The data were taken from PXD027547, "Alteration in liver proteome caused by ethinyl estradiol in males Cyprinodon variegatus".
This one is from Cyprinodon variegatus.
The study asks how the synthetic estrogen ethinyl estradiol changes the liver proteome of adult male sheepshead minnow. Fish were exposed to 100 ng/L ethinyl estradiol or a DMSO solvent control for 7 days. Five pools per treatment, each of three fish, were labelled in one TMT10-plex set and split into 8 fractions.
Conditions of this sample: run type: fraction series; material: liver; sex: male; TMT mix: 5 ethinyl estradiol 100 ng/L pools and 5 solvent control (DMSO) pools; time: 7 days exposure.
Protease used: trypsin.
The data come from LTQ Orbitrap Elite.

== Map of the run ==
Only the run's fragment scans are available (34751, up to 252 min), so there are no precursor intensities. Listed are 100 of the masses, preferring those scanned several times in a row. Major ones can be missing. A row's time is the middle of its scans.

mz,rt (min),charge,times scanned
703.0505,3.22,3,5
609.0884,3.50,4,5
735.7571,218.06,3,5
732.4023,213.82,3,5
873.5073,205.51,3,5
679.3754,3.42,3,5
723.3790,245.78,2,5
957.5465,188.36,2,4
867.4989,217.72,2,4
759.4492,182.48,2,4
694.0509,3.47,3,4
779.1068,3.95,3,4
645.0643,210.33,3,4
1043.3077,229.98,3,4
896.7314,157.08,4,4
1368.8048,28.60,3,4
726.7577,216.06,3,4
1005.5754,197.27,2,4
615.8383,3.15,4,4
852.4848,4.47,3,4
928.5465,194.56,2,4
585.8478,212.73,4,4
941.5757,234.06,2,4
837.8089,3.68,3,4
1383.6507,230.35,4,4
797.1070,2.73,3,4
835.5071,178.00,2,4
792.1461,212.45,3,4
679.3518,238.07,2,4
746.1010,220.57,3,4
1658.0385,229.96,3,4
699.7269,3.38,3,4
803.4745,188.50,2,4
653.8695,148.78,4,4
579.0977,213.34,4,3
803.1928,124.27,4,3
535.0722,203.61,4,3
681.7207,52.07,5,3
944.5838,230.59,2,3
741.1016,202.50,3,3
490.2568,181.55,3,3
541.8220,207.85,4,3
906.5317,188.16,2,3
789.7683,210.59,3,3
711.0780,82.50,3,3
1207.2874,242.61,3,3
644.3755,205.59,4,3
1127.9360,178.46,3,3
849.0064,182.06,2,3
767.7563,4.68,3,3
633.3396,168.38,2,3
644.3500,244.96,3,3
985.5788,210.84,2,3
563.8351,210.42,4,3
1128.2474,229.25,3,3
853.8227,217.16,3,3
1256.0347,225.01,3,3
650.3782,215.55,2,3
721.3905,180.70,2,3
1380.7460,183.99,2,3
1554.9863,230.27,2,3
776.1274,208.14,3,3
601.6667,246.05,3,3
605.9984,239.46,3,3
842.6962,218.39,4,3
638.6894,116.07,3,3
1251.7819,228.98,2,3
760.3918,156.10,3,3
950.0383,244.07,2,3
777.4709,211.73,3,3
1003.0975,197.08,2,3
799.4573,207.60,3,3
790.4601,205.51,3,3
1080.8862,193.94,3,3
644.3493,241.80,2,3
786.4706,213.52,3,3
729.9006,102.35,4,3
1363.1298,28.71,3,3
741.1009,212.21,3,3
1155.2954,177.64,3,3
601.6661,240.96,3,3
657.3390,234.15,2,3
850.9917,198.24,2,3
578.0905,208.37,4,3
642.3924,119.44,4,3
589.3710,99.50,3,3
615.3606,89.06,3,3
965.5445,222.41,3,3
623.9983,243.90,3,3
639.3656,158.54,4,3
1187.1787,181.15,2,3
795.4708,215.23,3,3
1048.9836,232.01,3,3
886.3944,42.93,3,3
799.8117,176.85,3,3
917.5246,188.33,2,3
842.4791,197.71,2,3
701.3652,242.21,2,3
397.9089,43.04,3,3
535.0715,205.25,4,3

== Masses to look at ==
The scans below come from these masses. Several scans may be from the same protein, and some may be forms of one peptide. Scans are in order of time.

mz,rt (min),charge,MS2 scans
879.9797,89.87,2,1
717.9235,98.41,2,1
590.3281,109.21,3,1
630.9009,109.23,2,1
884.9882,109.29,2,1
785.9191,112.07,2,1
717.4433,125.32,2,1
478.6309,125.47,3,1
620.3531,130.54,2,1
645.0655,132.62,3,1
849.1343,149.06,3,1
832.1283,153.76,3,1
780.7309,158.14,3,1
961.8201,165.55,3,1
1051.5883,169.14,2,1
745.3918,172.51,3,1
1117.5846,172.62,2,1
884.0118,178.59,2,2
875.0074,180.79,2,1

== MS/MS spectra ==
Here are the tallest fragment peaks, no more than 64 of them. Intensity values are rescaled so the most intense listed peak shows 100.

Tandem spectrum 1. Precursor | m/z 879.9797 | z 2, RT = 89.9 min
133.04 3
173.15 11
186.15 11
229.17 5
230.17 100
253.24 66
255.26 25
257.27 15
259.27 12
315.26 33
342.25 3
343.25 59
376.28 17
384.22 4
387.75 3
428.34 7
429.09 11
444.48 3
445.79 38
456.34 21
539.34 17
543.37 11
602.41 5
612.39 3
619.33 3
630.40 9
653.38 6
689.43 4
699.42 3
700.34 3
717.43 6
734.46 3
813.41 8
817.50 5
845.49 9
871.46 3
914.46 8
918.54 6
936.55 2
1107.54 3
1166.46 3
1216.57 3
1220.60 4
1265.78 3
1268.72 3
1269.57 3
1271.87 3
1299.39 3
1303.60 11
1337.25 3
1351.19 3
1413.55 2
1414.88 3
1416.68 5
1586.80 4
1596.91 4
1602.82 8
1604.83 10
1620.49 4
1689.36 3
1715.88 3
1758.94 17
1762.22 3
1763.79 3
Candidate peptides: {"(+229.16)-LISSSQTC(+57.02)NYK(+229.16)": 0.99}
Source protein: Vitellogenin domain-containing protein (A0A3Q2C9I7)
Identified fragments:
- 376.28: y1
- 539.34: y2
- 653.38: y3
- 813.41: y4
- 914.46: y5
- 1216.57: y8
- 1303.60: y9
- 1416.68: y10
- 343.25: b1
- 456.34: b2
- 543.37: b3
- 630.40: b4
- 717.43: b5
- 845.49: b6
- 1220.60: b9
- 700.34: y10-NH3^2+
- 612.39: b4-H2O
- 699.42: b5-H2O
- 315.26: a1
- 428.34: a2
- 602.41: a4
- 689.43: a5
- 817.50: a6
- 871.46: p-NH3^2+
- 1758.94: p
- 133.04: immonium C(cam)
- 230.17: whole tag

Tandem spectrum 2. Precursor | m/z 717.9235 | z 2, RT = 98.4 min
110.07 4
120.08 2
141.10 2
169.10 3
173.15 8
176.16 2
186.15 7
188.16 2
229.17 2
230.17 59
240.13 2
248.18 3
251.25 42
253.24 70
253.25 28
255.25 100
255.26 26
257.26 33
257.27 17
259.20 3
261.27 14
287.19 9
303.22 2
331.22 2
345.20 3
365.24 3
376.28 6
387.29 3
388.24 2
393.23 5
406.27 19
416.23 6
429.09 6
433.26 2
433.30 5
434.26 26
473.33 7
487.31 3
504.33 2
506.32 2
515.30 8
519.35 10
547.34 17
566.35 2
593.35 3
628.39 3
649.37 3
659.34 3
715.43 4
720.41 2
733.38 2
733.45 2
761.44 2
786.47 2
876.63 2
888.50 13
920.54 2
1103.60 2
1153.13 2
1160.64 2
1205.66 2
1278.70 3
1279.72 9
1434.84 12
Candidate peptides: {"(+229.16)-DAVIATMQK(+229.16)": 0.90}
Source protein: Vitellogenin domain-containing protein (A0A3Q2C9I7)
Identified fragments:
- 376.28: y1
- 504.33: y2
- 920.54: y6
- 345.20: b1
- 416.23: b2
- 515.30: b3
- 628.39: b4
- 388.24: a2
- 487.31: a3
- 1434.84: p
- 230.17: whole tag

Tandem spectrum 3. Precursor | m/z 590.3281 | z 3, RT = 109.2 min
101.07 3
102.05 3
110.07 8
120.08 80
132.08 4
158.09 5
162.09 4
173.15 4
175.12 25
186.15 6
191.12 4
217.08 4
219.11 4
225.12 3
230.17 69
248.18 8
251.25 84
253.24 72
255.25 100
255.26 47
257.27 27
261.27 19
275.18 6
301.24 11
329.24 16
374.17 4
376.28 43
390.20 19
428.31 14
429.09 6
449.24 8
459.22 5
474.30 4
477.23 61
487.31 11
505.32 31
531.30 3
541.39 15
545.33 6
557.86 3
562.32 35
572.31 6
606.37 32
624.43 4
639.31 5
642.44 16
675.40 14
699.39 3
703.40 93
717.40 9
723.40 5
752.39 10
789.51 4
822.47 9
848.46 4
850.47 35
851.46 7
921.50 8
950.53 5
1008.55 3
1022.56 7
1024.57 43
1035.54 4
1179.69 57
Candidate peptides: {"(+229.16)-C(+57.02)SLIFANQTEK(+229.16)": 0.99}
Source protein: NADH-cytochrome b5 reductase (A0A3Q2EK63)
Identified fragments:
- 376.28: y1
- 505.32: y2
- 606.37: y3
- 848.46: y5
- 390.20: b1
- 477.23: b2
- 703.40: b4
- 850.47: b5
- 921.50: b6
- 1035.54: b7
- 487.31: y2-H2O
- 717.40: y4-NH3
- 459.22: b2-H2O
- 572.31: b3-H2O
- 449.24: a2
- 562.32: a3
- 675.40: a4
- 822.47: a5
- 101.07: immonium Q
- 102.05: immonium E
- 120.08: immonium F
- 230.17: whole tag
Apparently also in the isolation window: (+229.16)-VVLTFSER, 2+, precursor 590.35. Ions: y1 175.12, b2 428.31, b3 541.39, y5 639.31, b4 642.44, y6 752.39, b5 789.51, y7 851.46

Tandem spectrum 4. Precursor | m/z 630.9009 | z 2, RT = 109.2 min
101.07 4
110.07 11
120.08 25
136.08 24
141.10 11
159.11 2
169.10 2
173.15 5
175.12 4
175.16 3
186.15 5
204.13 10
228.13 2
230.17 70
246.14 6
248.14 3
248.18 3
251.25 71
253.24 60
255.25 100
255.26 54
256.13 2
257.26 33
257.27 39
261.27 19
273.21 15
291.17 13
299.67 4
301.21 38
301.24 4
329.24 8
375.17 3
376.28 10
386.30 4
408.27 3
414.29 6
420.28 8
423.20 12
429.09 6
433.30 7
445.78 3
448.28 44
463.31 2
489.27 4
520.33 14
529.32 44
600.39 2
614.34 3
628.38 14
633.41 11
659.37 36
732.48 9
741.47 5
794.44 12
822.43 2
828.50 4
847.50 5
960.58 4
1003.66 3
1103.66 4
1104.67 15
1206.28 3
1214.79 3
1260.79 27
Candidate peptides: {"(+229.16)-AIDVLSGK(+229.16)": 0.99}
Source protein: Insulin-like growth factor 2 mRNA-binding protein 3 (A0A3Q2FP62)
Identified fragments:
- 376.28: y1
- 433.30: y2
- 520.33: y3
- 633.41: y4
- 732.48: y5
- 847.50: y6
- 960.58: y7
- 301.21: b1
- 414.29: b2
- 529.32: b3
- 628.38: b4
- 741.47: b5
- 828.50: b6
- 273.21: a1
- 386.30: a2
- 600.39: a4
- 1260.79: p
- 230.17: whole tag

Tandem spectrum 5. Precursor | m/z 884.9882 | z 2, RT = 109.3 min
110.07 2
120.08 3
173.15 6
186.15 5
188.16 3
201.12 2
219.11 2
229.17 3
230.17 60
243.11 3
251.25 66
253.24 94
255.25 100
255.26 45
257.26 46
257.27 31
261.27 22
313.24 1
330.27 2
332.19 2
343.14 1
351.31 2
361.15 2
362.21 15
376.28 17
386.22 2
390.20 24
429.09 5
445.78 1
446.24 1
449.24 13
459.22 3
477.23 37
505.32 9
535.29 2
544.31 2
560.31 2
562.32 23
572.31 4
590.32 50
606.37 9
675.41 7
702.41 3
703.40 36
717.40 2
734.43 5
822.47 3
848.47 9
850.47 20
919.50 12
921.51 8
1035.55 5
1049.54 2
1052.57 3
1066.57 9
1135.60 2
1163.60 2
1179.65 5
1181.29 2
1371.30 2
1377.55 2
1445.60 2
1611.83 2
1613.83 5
The same neutral mass as scan 3, in a different charge state and at about the same time. Recurring here: that scan's b4, b5, b6, b7, y1, y2, y3 and y5.
Candidate peptides: {"(+229.16)-C(+57.02)SLIFANQTEK(+229.16)": 0.99}
Source protein: NADH-cytochrome b5 reductase (A0A3Q2EK63)
Identified fragments:
- 376.28: y1
- 505.32: y2
- 606.37: y3
- 734.43: y4
- 848.47: y5
- 919.50: y6
- 1066.57: y7
- 1179.65: y8
- 390.20: b1
- 477.23: b2
- 590.32: b3
- 703.40: b4
- 850.47: b5
- 921.51: b6
- 1035.55: b7
- 1163.60: b8
- 717.40: y4-NH3
- 1049.54: y7-NH3
- 459.22: b2-H2O
- 572.31: b3-H2O
- 362.21: a1
- 449.24: a2
- 562.32: a3
- 675.41: a4
- 822.47: a5
- 1135.60: a8
- 446.24: int IFAN
- 120.08: immonium F
- 230.17: whole tag

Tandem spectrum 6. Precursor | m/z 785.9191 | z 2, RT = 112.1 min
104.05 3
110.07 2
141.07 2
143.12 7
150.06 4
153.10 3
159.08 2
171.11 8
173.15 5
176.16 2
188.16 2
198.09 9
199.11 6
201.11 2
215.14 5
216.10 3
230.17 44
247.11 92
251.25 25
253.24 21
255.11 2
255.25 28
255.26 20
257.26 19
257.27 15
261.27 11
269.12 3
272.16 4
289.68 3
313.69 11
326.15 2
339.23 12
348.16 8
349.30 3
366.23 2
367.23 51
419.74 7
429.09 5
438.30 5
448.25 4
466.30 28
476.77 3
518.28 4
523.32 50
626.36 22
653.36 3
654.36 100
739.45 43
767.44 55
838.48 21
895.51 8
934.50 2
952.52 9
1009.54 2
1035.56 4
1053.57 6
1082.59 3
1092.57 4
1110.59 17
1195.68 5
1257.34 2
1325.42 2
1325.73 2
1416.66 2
Candidate peptides: {"(+229.16)-HVGMIAGGTGITPM": 0.99}
Source protein: NADH-cytochrome b5 reductase (A0A3Q2EK63)
Identified fragments:
- 150.06: y1
- 247.11: y2
- 348.16: y3
- 367.23: b1
- 466.30: b2
- 523.32: b3
- 654.36: b4
- 767.44: b5
- 838.48: b6
- 895.51: b7
- 448.25: b7^2+
- 952.52: b8
- 476.77: b8^2+
- 1053.57: b9
- 1110.59: b10
- 1035.56: b9-H2O
- 518.28: b9-H2O^2+
- 1092.57: b10-H2O
- 339.23: a1
- 438.30: a2
- 626.36: a4
- 739.45: a5
- 1082.59: a10
- 141.07: int GT-H2O
- 143.12: int GI-CO
- 159.08: int GT
- 171.11: int GI
- 198.09: int GGT-H2O
- 199.11: int TP
- 215.14: int IT
- 216.10: int GGT
- 272.16: int TGI
- 104.05: immonium M
- 110.07: immonium H
- 230.17: whole tag

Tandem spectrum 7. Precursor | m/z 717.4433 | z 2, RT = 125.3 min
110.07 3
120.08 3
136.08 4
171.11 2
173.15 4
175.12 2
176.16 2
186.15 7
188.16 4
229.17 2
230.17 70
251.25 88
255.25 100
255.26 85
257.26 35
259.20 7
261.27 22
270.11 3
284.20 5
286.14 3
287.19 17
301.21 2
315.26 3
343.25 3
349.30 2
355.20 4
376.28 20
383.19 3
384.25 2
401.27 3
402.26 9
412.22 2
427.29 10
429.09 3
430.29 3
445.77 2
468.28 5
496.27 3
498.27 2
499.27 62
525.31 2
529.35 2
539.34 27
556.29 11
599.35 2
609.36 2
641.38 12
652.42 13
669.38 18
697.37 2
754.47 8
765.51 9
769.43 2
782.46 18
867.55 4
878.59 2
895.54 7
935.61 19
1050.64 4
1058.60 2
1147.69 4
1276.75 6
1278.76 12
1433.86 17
Candidate peptides: {"(+229.16)-GPN(+0.98)GLLIYK(+229.16)": 0.99}
Source protein: NADH-cytochrome b5 reductase (A0A3Q2EK63)
Identified fragments:
- 376.28: y1
- 539.34: y2
- 652.42: y3
- 765.51: y4
- 878.59: y5
- 935.61: y6
- 1050.64: y7
- 1147.69: y8
- 287.19: b1
- 384.25: b2
- 499.27: b3
- 556.29: b4
- 669.38: b5
- 782.46: b6
- 895.54: b7
- 1058.60: b8
- 259.20: a1
- 641.38: a5
- 754.47: a6
- 867.55: a7
- 270.11: int PN(+0.98)G
- 284.20: int GLL
- 286.14: int N(+0.98)GL
- 383.19: int PN(+0.98)GL
- 496.27: int PN(+0.98)GLL
- 609.36: int PN(+0.98)GLLI
- 136.08: immonium Y
- 230.17: whole tag

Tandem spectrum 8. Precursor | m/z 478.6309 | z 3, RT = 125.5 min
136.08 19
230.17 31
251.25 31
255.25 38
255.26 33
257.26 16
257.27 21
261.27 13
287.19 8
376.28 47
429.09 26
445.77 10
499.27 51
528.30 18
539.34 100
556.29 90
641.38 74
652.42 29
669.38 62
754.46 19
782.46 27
Same neutral mass as scan 7, at another charge and at about the same time. Shared peaks include that scan's b1, b3, b4, b5, b6, y1, y2 and y3.
Candidate peptides: {"(+229.16)-GPN(+0.98)GLLIYK(+229.16)": 0.98}
Source protein: NADH-cytochrome b5 reductase (A0A3Q2EK63)
Identified fragments:
- 376.28: y1
- 539.34: y2
- 652.42: y3
- 287.19: b1
- 499.27: b3
- 556.29: b4
- 669.38: b5
- 782.46: b6
- 528.30: a4
- 641.38: a5
- 754.46: a6
- 136.08: immonium Y
- 230.17: whole tag

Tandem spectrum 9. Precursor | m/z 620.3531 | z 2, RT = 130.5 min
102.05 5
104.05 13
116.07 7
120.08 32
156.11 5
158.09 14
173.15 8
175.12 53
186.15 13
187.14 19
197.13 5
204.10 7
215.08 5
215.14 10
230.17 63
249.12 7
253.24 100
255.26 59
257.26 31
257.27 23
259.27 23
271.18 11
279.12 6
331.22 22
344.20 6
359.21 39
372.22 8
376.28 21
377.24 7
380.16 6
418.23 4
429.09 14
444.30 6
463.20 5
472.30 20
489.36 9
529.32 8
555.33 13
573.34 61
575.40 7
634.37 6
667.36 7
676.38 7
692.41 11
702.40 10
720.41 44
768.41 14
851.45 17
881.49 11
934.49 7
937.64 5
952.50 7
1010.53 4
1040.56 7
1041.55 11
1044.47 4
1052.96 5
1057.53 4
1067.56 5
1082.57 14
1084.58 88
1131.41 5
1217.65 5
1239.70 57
Candidate peptides: {"(+229.16)-ELTFMTLR": 0.99}
Source protein: Vitellogenin domain-containing protein (A0A3Q2C9I7)
Identified fragments:
- 175.12: y1
- 667.36: y5
- 768.41: y6
- 881.49: y7
- 359.21: b1
- 472.30: b2
- 573.34: b3
- 720.41: b4
- 851.45: b5
- 952.50: b6
- 158.09: y1-NH3
- 271.18: y2-NH3
- 372.22: y3-NH3
- 555.33: b3-H2O
- 702.40: b4-H2O
- 934.49: b6-H2O
- 331.22: a1
- 444.30: a2
- 692.41: a4
- 1239.70: p
- 380.16: int TFM
- 102.05: immonium E
- 104.05: immonium M
- 120.08: immonium F
- 230.17: whole tag

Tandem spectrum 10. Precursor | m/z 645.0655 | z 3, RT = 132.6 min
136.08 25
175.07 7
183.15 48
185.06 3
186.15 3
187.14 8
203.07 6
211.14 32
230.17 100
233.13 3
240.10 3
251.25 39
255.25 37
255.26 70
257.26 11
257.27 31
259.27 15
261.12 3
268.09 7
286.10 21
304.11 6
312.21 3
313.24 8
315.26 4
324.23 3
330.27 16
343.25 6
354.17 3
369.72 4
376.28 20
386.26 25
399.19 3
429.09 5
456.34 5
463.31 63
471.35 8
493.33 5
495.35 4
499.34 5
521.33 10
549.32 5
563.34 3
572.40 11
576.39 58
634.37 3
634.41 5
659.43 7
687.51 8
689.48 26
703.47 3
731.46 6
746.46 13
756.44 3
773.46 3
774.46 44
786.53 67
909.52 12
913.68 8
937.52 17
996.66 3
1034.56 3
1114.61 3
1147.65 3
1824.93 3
Candidate peptides: {"DSTIK(+229.16)YPLPLISK(+229.16)": 0.99}
Source protein: NADH-cytochrome b5 reductase (A0A3Q2EK63)
Identified fragments:
- 376.28: y1
- 463.31: y2
- 576.39: y3
- 689.48: y4
- 786.53: y5
- 996.66: y7
- 203.07: b2
- 304.11: b3
- 774.46: b5
- 937.52: b6
- 1147.65: b8
- 185.06: b2-H2O
- 286.10: b3-H2O
- 399.19: b4-H2O
- 756.44: b5-H2O
- 175.07: a2
- 746.46: a5
- 909.52: a6
- 324.23: int LPL
- 572.40: int TIK(+229.16)
- 634.41: int IK(+229.16)Y
- 659.43: int STIK(+229.16)
- 731.46: int IK(+229.16)YP
- 136.08: immonium Y
- 230.17: whole tag

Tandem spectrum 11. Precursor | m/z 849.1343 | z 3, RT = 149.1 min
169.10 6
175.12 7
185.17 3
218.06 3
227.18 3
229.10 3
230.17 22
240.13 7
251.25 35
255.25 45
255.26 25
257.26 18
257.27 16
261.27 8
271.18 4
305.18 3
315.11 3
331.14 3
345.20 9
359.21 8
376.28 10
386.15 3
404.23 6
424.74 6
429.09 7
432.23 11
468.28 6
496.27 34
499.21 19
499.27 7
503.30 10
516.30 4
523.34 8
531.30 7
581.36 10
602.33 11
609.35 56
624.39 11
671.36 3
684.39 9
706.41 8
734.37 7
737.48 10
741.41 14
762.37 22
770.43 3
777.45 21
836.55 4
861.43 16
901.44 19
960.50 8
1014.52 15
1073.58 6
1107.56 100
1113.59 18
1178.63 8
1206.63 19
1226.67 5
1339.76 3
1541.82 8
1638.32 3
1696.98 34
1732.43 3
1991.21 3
Candidate peptides: {"(+229.16)-EHIPAASGDVLIVLC(+57.02)GPAPMIR": 0.99}
Source protein: NADH-cytochrome b5 reductase (A0A3Q2EK63)
Identified fragments:
- 175.12: y1
- 516.30: y4
- 684.39: y6
- 741.41: y7
- 901.44: y8
- 1014.52: y9
- 1113.59: y10
- 1226.67: y11
- 1339.76: y12
- 359.21: b1
- 496.27: b2
- 609.35: b3
- 305.18: b3^2+
- 706.41: b4
- 777.45: b5
- 424.74: b6^2+
- 1107.56: b9
- 1206.63: b10
- 271.18: y2-NH3
- 499.27: y4-NH3
- 960.50: y19-NH3^2+
- 468.28: a2
- 581.36: a3
- 1178.63: a10
- 169.10: int PA
- 218.06: int C(+57.02)G
- 227.18: int LI
- 229.10: int PM
- 240.13: int PAA
- 315.11: int C(+57.02)GP
- 331.14: int LC(+57.02)G
- 386.15: int C(+57.02)GPA
- 499.21: int PAASGD
- 230.17: whole tag
Apparently also in the isolation window: (+229.16)-DSVAC(+57.02)VVLTFK(+229.16), 2+, precursor 848.99. Ions: y1 376.28, b2 432.23, y2 523.34, b3 531.30, b4 602.33, y3 624.39, y4 737.48, b5 762.37, y5 836.55, b6 861.43

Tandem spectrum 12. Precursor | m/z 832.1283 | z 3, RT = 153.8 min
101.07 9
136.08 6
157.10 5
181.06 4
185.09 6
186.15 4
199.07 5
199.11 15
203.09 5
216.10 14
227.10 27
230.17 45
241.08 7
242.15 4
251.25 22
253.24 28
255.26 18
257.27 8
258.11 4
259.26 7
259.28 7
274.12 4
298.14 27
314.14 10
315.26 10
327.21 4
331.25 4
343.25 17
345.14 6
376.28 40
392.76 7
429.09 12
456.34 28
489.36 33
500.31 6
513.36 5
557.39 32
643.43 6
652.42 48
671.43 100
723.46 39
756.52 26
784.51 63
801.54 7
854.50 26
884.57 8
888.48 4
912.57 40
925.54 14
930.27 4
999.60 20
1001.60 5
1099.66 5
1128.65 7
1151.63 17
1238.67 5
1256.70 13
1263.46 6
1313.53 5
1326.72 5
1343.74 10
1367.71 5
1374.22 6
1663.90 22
Candidate peptides: {"(+229.16)-LLTNLQSQESPEAMAYLK(+229.16)": 0.99}
Source protein: Vitellogenin domain-containing protein (A0A3Q2C9I7)
Identified fragments:
- 376.28: y1
- 489.36: y2
- 652.42: y3
- 723.46: y4
- 854.50: y5
- 925.54: y6
- 1151.63: y8
- 1238.67: y9
- 1367.71: y10
- 343.25: b1
- 456.34: b2
- 557.39: b3
- 671.43: b4
- 784.51: b5
- 912.57: b6
- 999.60: b7
- 1256.70: b9
- 1343.74: b10
- 1326.72: b10-NH3
- 315.26: a1
- 643.43: a4
- 756.52: a5
- 884.57: a6
- 157.10: int SP-CO
- 185.09: int SP
- 199.11: int PE-CO
- 203.09: int AM
- 216.10: int TN
- 227.10: int PE
- 242.15: int LQ
- 258.11: int QE
- 274.12: int AMA
- 298.14: int PEA
- 314.14: int ESP
- 345.14: int SQE
- 101.07: immonium Q
- 136.08: immonium Y
- 230.17: whole tag

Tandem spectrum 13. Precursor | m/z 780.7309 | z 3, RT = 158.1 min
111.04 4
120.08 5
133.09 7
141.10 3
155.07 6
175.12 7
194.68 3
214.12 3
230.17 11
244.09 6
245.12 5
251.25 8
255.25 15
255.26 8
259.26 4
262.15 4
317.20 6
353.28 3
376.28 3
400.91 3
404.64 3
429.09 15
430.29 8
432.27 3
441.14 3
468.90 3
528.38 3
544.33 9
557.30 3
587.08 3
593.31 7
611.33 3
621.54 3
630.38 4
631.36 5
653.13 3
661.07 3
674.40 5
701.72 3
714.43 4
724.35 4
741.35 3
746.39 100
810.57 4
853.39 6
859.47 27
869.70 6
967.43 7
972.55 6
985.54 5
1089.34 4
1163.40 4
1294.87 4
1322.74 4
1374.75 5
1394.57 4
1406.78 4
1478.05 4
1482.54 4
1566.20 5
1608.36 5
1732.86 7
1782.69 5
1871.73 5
Candidate peptides: {"(+229.16)-SLNSDILTSNVNEMMSISR": 0.99}
Source protein: Vitellogenin domain-containing protein (A0A3Q2C9I7)
Identified fragments:
- 175.12: y1
- 262.15: y2
- 593.31: y5
- 724.35: y6
- 853.39: y7
- 967.43: y8
- 741.35: y13^2+
- 317.20: b1
- 430.29: b2
- 544.33: b3
- 631.36: b4
- 746.39: b5
- 859.47: b6
- 972.55: b7
- 245.12: y2-NH3
- 214.12: int NV
- 244.09: int NE
- 230.17: whole tag

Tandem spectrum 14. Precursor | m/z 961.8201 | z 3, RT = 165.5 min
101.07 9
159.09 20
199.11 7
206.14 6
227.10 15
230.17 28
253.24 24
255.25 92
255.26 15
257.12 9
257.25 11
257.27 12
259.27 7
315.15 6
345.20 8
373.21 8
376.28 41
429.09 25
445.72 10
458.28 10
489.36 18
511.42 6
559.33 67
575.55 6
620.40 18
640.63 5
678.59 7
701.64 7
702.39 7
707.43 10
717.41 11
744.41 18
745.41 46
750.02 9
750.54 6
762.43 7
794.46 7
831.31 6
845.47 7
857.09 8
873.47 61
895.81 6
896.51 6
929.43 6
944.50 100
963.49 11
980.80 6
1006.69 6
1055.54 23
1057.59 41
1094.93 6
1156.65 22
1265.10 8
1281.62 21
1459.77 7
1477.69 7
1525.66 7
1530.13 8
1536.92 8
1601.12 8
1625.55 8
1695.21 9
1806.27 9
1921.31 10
Candidate peptides: {"(+229.16)-DLTWQALVQC(+57.02)GTPEC(+57.02)TSSMLK(+229.16)": 0.99}
Source protein: Vitellogenin domain-containing protein (A0A3Q2C9I7)
Identified fragments:
- 376.28: y1
- 489.36: y2
- 620.40: y3
- 707.43: y4
- 794.46: y5
- 1055.54: y7
- 1281.62: y9
- 345.20: b1
- 458.28: b2
- 559.33: b3
- 745.41: b4
- 873.47: b5
- 944.50: b6
- 1057.59: b7
- 1156.65: b8
- 717.41: a4
- 845.47: a5
- 199.11: int TP
- 227.10: int PE
- 315.15: int WQ
- 101.07: immonium Q
- 159.09: immonium W
- 230.17: whole tag

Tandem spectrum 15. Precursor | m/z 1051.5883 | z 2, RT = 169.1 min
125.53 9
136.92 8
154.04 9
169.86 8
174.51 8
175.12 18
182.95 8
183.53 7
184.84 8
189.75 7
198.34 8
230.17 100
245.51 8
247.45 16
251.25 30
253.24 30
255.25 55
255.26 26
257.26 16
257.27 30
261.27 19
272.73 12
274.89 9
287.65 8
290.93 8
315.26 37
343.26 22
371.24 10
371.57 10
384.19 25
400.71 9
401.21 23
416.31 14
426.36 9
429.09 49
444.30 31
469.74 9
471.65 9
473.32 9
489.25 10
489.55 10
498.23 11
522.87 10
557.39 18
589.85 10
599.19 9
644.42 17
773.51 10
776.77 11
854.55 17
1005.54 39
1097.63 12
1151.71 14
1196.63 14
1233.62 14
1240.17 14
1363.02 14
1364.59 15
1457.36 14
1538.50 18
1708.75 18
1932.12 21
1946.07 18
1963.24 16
Candidate peptides: {"(+229.16)-ITISPLQDLTLYNPER": 0.99}
Source protein: Insulin-like growth factor 2 mRNA-binding protein 3 (A0A3Q2FP62)
Identified fragments:
- 175.12: y1
- 401.21: y3
- 1005.54: y8
- 343.26: b1
- 444.30: b2
- 557.39: b3
- 644.42: b4
- 854.55: b6
- 1097.63: b8
- 384.19: y3-NH3
- 498.23: y4-NH3
- 315.26: a1
- 416.31: a2
- 230.17: whole tag

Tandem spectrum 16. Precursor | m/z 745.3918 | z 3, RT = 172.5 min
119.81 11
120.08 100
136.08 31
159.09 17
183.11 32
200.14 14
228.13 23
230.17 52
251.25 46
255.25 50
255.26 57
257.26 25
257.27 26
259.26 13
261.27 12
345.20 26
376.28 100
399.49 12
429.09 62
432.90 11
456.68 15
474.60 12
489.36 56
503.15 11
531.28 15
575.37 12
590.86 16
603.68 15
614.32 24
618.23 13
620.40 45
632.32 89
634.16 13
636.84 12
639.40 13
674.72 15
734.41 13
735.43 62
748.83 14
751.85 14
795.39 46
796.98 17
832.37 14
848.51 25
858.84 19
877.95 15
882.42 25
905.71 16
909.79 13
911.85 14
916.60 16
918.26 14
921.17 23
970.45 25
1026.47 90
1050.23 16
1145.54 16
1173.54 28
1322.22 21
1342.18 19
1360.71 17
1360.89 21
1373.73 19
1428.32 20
Candidate peptides: {"(+229.16)-DWTYSSGFVNLDMIK(+229.16)": 0.99}
Source protein: NADH-cytochrome b5 reductase (A0A3Q2EK63)
Identified fragments:
- 376.28: y1
- 489.36: y2
- 620.40: y3
- 735.43: y4
- 848.51: y5
- 345.20: b1
- 531.28: b2
- 632.32: b3
- 795.39: b4
- 882.42: b5
- 1026.47: b7
- 1173.54: b8
- 614.32: b3-H2O
- 1145.54: a8
- 200.14: int NL-CO
- 228.13: int NL
- 120.08: immonium F
- 136.08: immonium Y
- 159.09: immonium W
- 230.17: whole tag

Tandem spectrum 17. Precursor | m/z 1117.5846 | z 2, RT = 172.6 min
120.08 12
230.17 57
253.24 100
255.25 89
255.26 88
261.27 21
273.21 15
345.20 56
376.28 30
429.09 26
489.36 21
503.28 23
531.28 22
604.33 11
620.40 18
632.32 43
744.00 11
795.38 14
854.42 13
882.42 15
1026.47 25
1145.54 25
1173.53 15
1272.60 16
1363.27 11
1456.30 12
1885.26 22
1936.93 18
Same neutral mass as scan 16, at another charge and at about the same time. Recurring here: scan 16's b3, b4, b5, b7, b8, y1, y2 and y3.
Candidate peptides: {"(+229.16)-DWTYSSGFVNLDMIK(+229.16)": 0.99}
Source protein: NADH-cytochrome b5 reductase (A0A3Q2EK63)
Identified fragments:
- 376.28: y1
- 489.36: y2
- 620.40: y3
- 345.20: b1
- 531.28: b2
- 632.32: b3
- 795.38: b4
- 882.42: b5
- 1026.47: b7
- 1173.53: b8
- 1272.60: b9
- 503.28: a2
- 604.33: a3
- 854.42: a5
- 1145.54: a8
- 120.08: immonium F
- 230.17: whole tag

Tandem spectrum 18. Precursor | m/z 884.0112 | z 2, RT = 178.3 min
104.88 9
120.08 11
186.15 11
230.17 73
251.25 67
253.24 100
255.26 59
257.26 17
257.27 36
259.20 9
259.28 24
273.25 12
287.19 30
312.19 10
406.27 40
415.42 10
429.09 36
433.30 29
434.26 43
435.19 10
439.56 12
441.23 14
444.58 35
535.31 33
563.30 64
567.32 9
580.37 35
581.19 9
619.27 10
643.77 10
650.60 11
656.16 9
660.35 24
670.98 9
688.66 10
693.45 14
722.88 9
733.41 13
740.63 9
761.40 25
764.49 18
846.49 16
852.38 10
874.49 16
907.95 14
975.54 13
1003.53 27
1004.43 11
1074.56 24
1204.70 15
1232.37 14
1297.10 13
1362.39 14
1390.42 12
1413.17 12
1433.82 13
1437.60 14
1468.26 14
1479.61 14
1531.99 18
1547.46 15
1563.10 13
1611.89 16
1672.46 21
Candidate peptides: {"(+229.16)-GFEPTIEALFGK(+229.16)": 0.99}
Source protein: Vitellogenin domain-containing protein (A0A3Q2C9I7)
Identified fragments:
- 433.30: y2
- 580.37: y3
- 693.45: y4
- 764.49: y5
- 1204.70: y9
- 287.19: b1
- 434.26: b2
- 563.30: b3
- 660.35: b4
- 761.40: b5
- 874.49: b6
- 1003.53: b7
- 1074.56: b8
- 259.20: a1
- 406.27: a2
- 535.31: a3
- 733.41: a5
- 846.49: a6
- 975.54: a7
- 312.19: int PTI
- 441.23: int EPTI
- 120.08: immonium F
- 230.17: whole tag

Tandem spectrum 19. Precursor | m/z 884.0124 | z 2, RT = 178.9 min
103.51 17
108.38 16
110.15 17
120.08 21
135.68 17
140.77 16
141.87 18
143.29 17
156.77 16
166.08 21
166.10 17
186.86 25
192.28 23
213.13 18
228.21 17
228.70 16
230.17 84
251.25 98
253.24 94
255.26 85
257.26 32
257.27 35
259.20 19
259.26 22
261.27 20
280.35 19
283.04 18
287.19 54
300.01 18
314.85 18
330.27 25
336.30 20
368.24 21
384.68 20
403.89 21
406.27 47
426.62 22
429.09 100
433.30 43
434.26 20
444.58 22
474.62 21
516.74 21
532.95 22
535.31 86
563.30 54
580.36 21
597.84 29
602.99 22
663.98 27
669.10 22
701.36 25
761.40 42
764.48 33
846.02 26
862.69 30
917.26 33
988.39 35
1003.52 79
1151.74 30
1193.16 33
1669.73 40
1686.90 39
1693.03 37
Same precursor as scan 18. Shared peaks include that scan's b1, b2, b3, b5, b7, y2, y3 and y5.
Candidate peptides: {"(+229.16)-GFEPTIEALFGK(+229.16)": 0.98}
Source protein: Vitellogenin domain-containing protein (A0A3Q2C9I7)
Identified fragments:
- 433.30: y2
- 580.36: y3
- 764.48: y5
- 287.19: b1
- 434.26: b2
- 563.30: b3
- 761.40: b5
- 1003.52: b7
- 259.20: a1
- 406.27: a2
- 535.31: a3
- 120.08: immonium F
- 230.17: whole tag

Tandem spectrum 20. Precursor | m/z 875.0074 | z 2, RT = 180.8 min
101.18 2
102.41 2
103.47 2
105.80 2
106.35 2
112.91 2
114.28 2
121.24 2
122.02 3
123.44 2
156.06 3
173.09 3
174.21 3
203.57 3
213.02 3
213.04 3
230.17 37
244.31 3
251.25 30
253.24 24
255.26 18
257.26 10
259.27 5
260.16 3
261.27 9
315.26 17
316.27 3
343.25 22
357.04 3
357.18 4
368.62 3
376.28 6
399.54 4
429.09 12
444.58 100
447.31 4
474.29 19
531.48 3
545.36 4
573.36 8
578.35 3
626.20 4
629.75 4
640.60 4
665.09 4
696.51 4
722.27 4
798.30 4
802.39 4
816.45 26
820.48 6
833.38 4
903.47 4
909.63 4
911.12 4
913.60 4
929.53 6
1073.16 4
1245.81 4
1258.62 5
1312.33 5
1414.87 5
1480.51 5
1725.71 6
Candidate peptides: {"(+229.16)-LMVQDLLEMAK(+229.16)": 0.95}
Source protein: Vitellogenin domain-containing protein (A0A3Q2C9I7)
Identified fragments:
- 376.28: y1
- 447.31: y2
- 578.35: y3
- 820.48: y5
- 343.25: b1
- 474.29: b2
- 573.36: b3
- 816.45: b5
- 929.53: b6
- 315.26: a1
- 545.36: a3
- 357.18: int QDL
- 230.17: whole tag

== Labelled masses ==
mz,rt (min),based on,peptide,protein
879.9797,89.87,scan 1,(+229.16)-LISSSQTC(+57.02)NYK(+229.16),Vitellogenin domain-containing protein (A0A3Q2C9I7)
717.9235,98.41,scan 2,(+229.16)-DAVIATMQK(+229.16),Vitellogenin domain-containing protein (A0A3Q2C9I7)
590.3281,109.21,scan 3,(+229.16)-C(+57.02)SLIFANQTEK(+229.16),NADH-cytochrome b5 reductase (A0A3Q2EK63)
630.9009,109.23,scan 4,(+229.16)-AIDVLSGK(+229.16),Insulin-like growth factor 2 mRNA-binding protein 3 (A0A3Q2FP62)
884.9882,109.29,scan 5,(+229.16)-C(+57.02)SLIFANQTEK(+229.16),NADH-cytochrome b5 reductase (A0A3Q2EK63)
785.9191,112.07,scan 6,(+229.16)-HVGMIAGGTGITPM,NADH-cytochrome b5 reductase (A0A3Q2EK63)
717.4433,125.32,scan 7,(+229.16)-GPN(+0.98)GLLIYK(+229.16),NADH-cytochrome b5 reductase (A0A3Q2EK63)
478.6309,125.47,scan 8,(+229.16)-GPN(+0.98)GLLIYK(+229.16),NADH-cytochrome b5 reductase (A0A3Q2EK63)
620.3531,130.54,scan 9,(+229.16)-ELTFMTLR,Vitellogenin domain-containing protein (A0A3Q2C9I7)
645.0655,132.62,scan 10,DSTIK(+229.16)YPLPLISK(+229.16),NADH-cytochrome b5 reductase (A0A3Q2EK63)
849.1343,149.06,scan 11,(+229.16)-EHIPAASGDVLIVLC(+57.02)GPAPMIR,NADH-cytochrome b5 reductase (A0A3Q2EK63)
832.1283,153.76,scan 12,(+229.16)-LLTNLQSQESPEAMAYLK(+229.16),Vitellogenin domain-containing protein (A0A3Q2C9I7)
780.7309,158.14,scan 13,(+229.16)-SLNSDILTSNVNEMMSISR,Vitellogenin domain-containing protein (A0A3Q2C9I7)
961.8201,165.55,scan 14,(+229.16)-DLTWQALVQC(+57.02)GTPEC(+57.02)TSSMLK(+229.16),Vitellogenin domain-containing protein (A0A3Q2C9I7)
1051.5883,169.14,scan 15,(+229.16)-ITISPLQDLTLYNPER,Insulin-like growth factor 2 mRNA-binding protein 3 (A0A3Q2FP62)
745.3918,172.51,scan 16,(+229.16)-DWTYSSGFVNLDMIK(+229.16),NADH-cytochrome b5 reductase (A0A3Q2EK63)
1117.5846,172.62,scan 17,(+229.16)-DWTYSSGFVNLDMIK(+229.16),NADH-cytochrome b5 reductase (A0A3Q2EK63)
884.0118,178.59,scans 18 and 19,(+229.16)-GFEPTIEALFGK(+229.16),Vitellogenin domain-containing protein (A0A3Q2C9I7)
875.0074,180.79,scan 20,(+229.16)-LMVQDLLEMAK(+229.16),Vitellogenin domain-containing protein (A0A3Q2C9I7)

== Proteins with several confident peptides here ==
- Scans 1, 2, 9, 12, 13, 14, 18, 19 and 20: 8 peptides of Vitellogenin domain-containing protein (A0A3Q2C9I7). These scans cover residues 225-235, 311-319, 345-384, 412-422, 470-477, 667-678 and 729-746 of its 808 residues.
- Scans 3, 5, 6, 7, 8, 10, 11, 16 and 17: 6 peptides of NADH-cytochrome b5 reductase (A0A3Q2EK63). These scans cover residues 41-53, 147-155, 177-190, 207-217 and 248-284 of its 304 residues.
- Scans 4 and 15: 2 peptides of Insulin-like growth factor 2 mRNA-binding protein 3 (A0A3Q2FP62). These scans cover residues 53-60 and 262-277 of its 536 residues.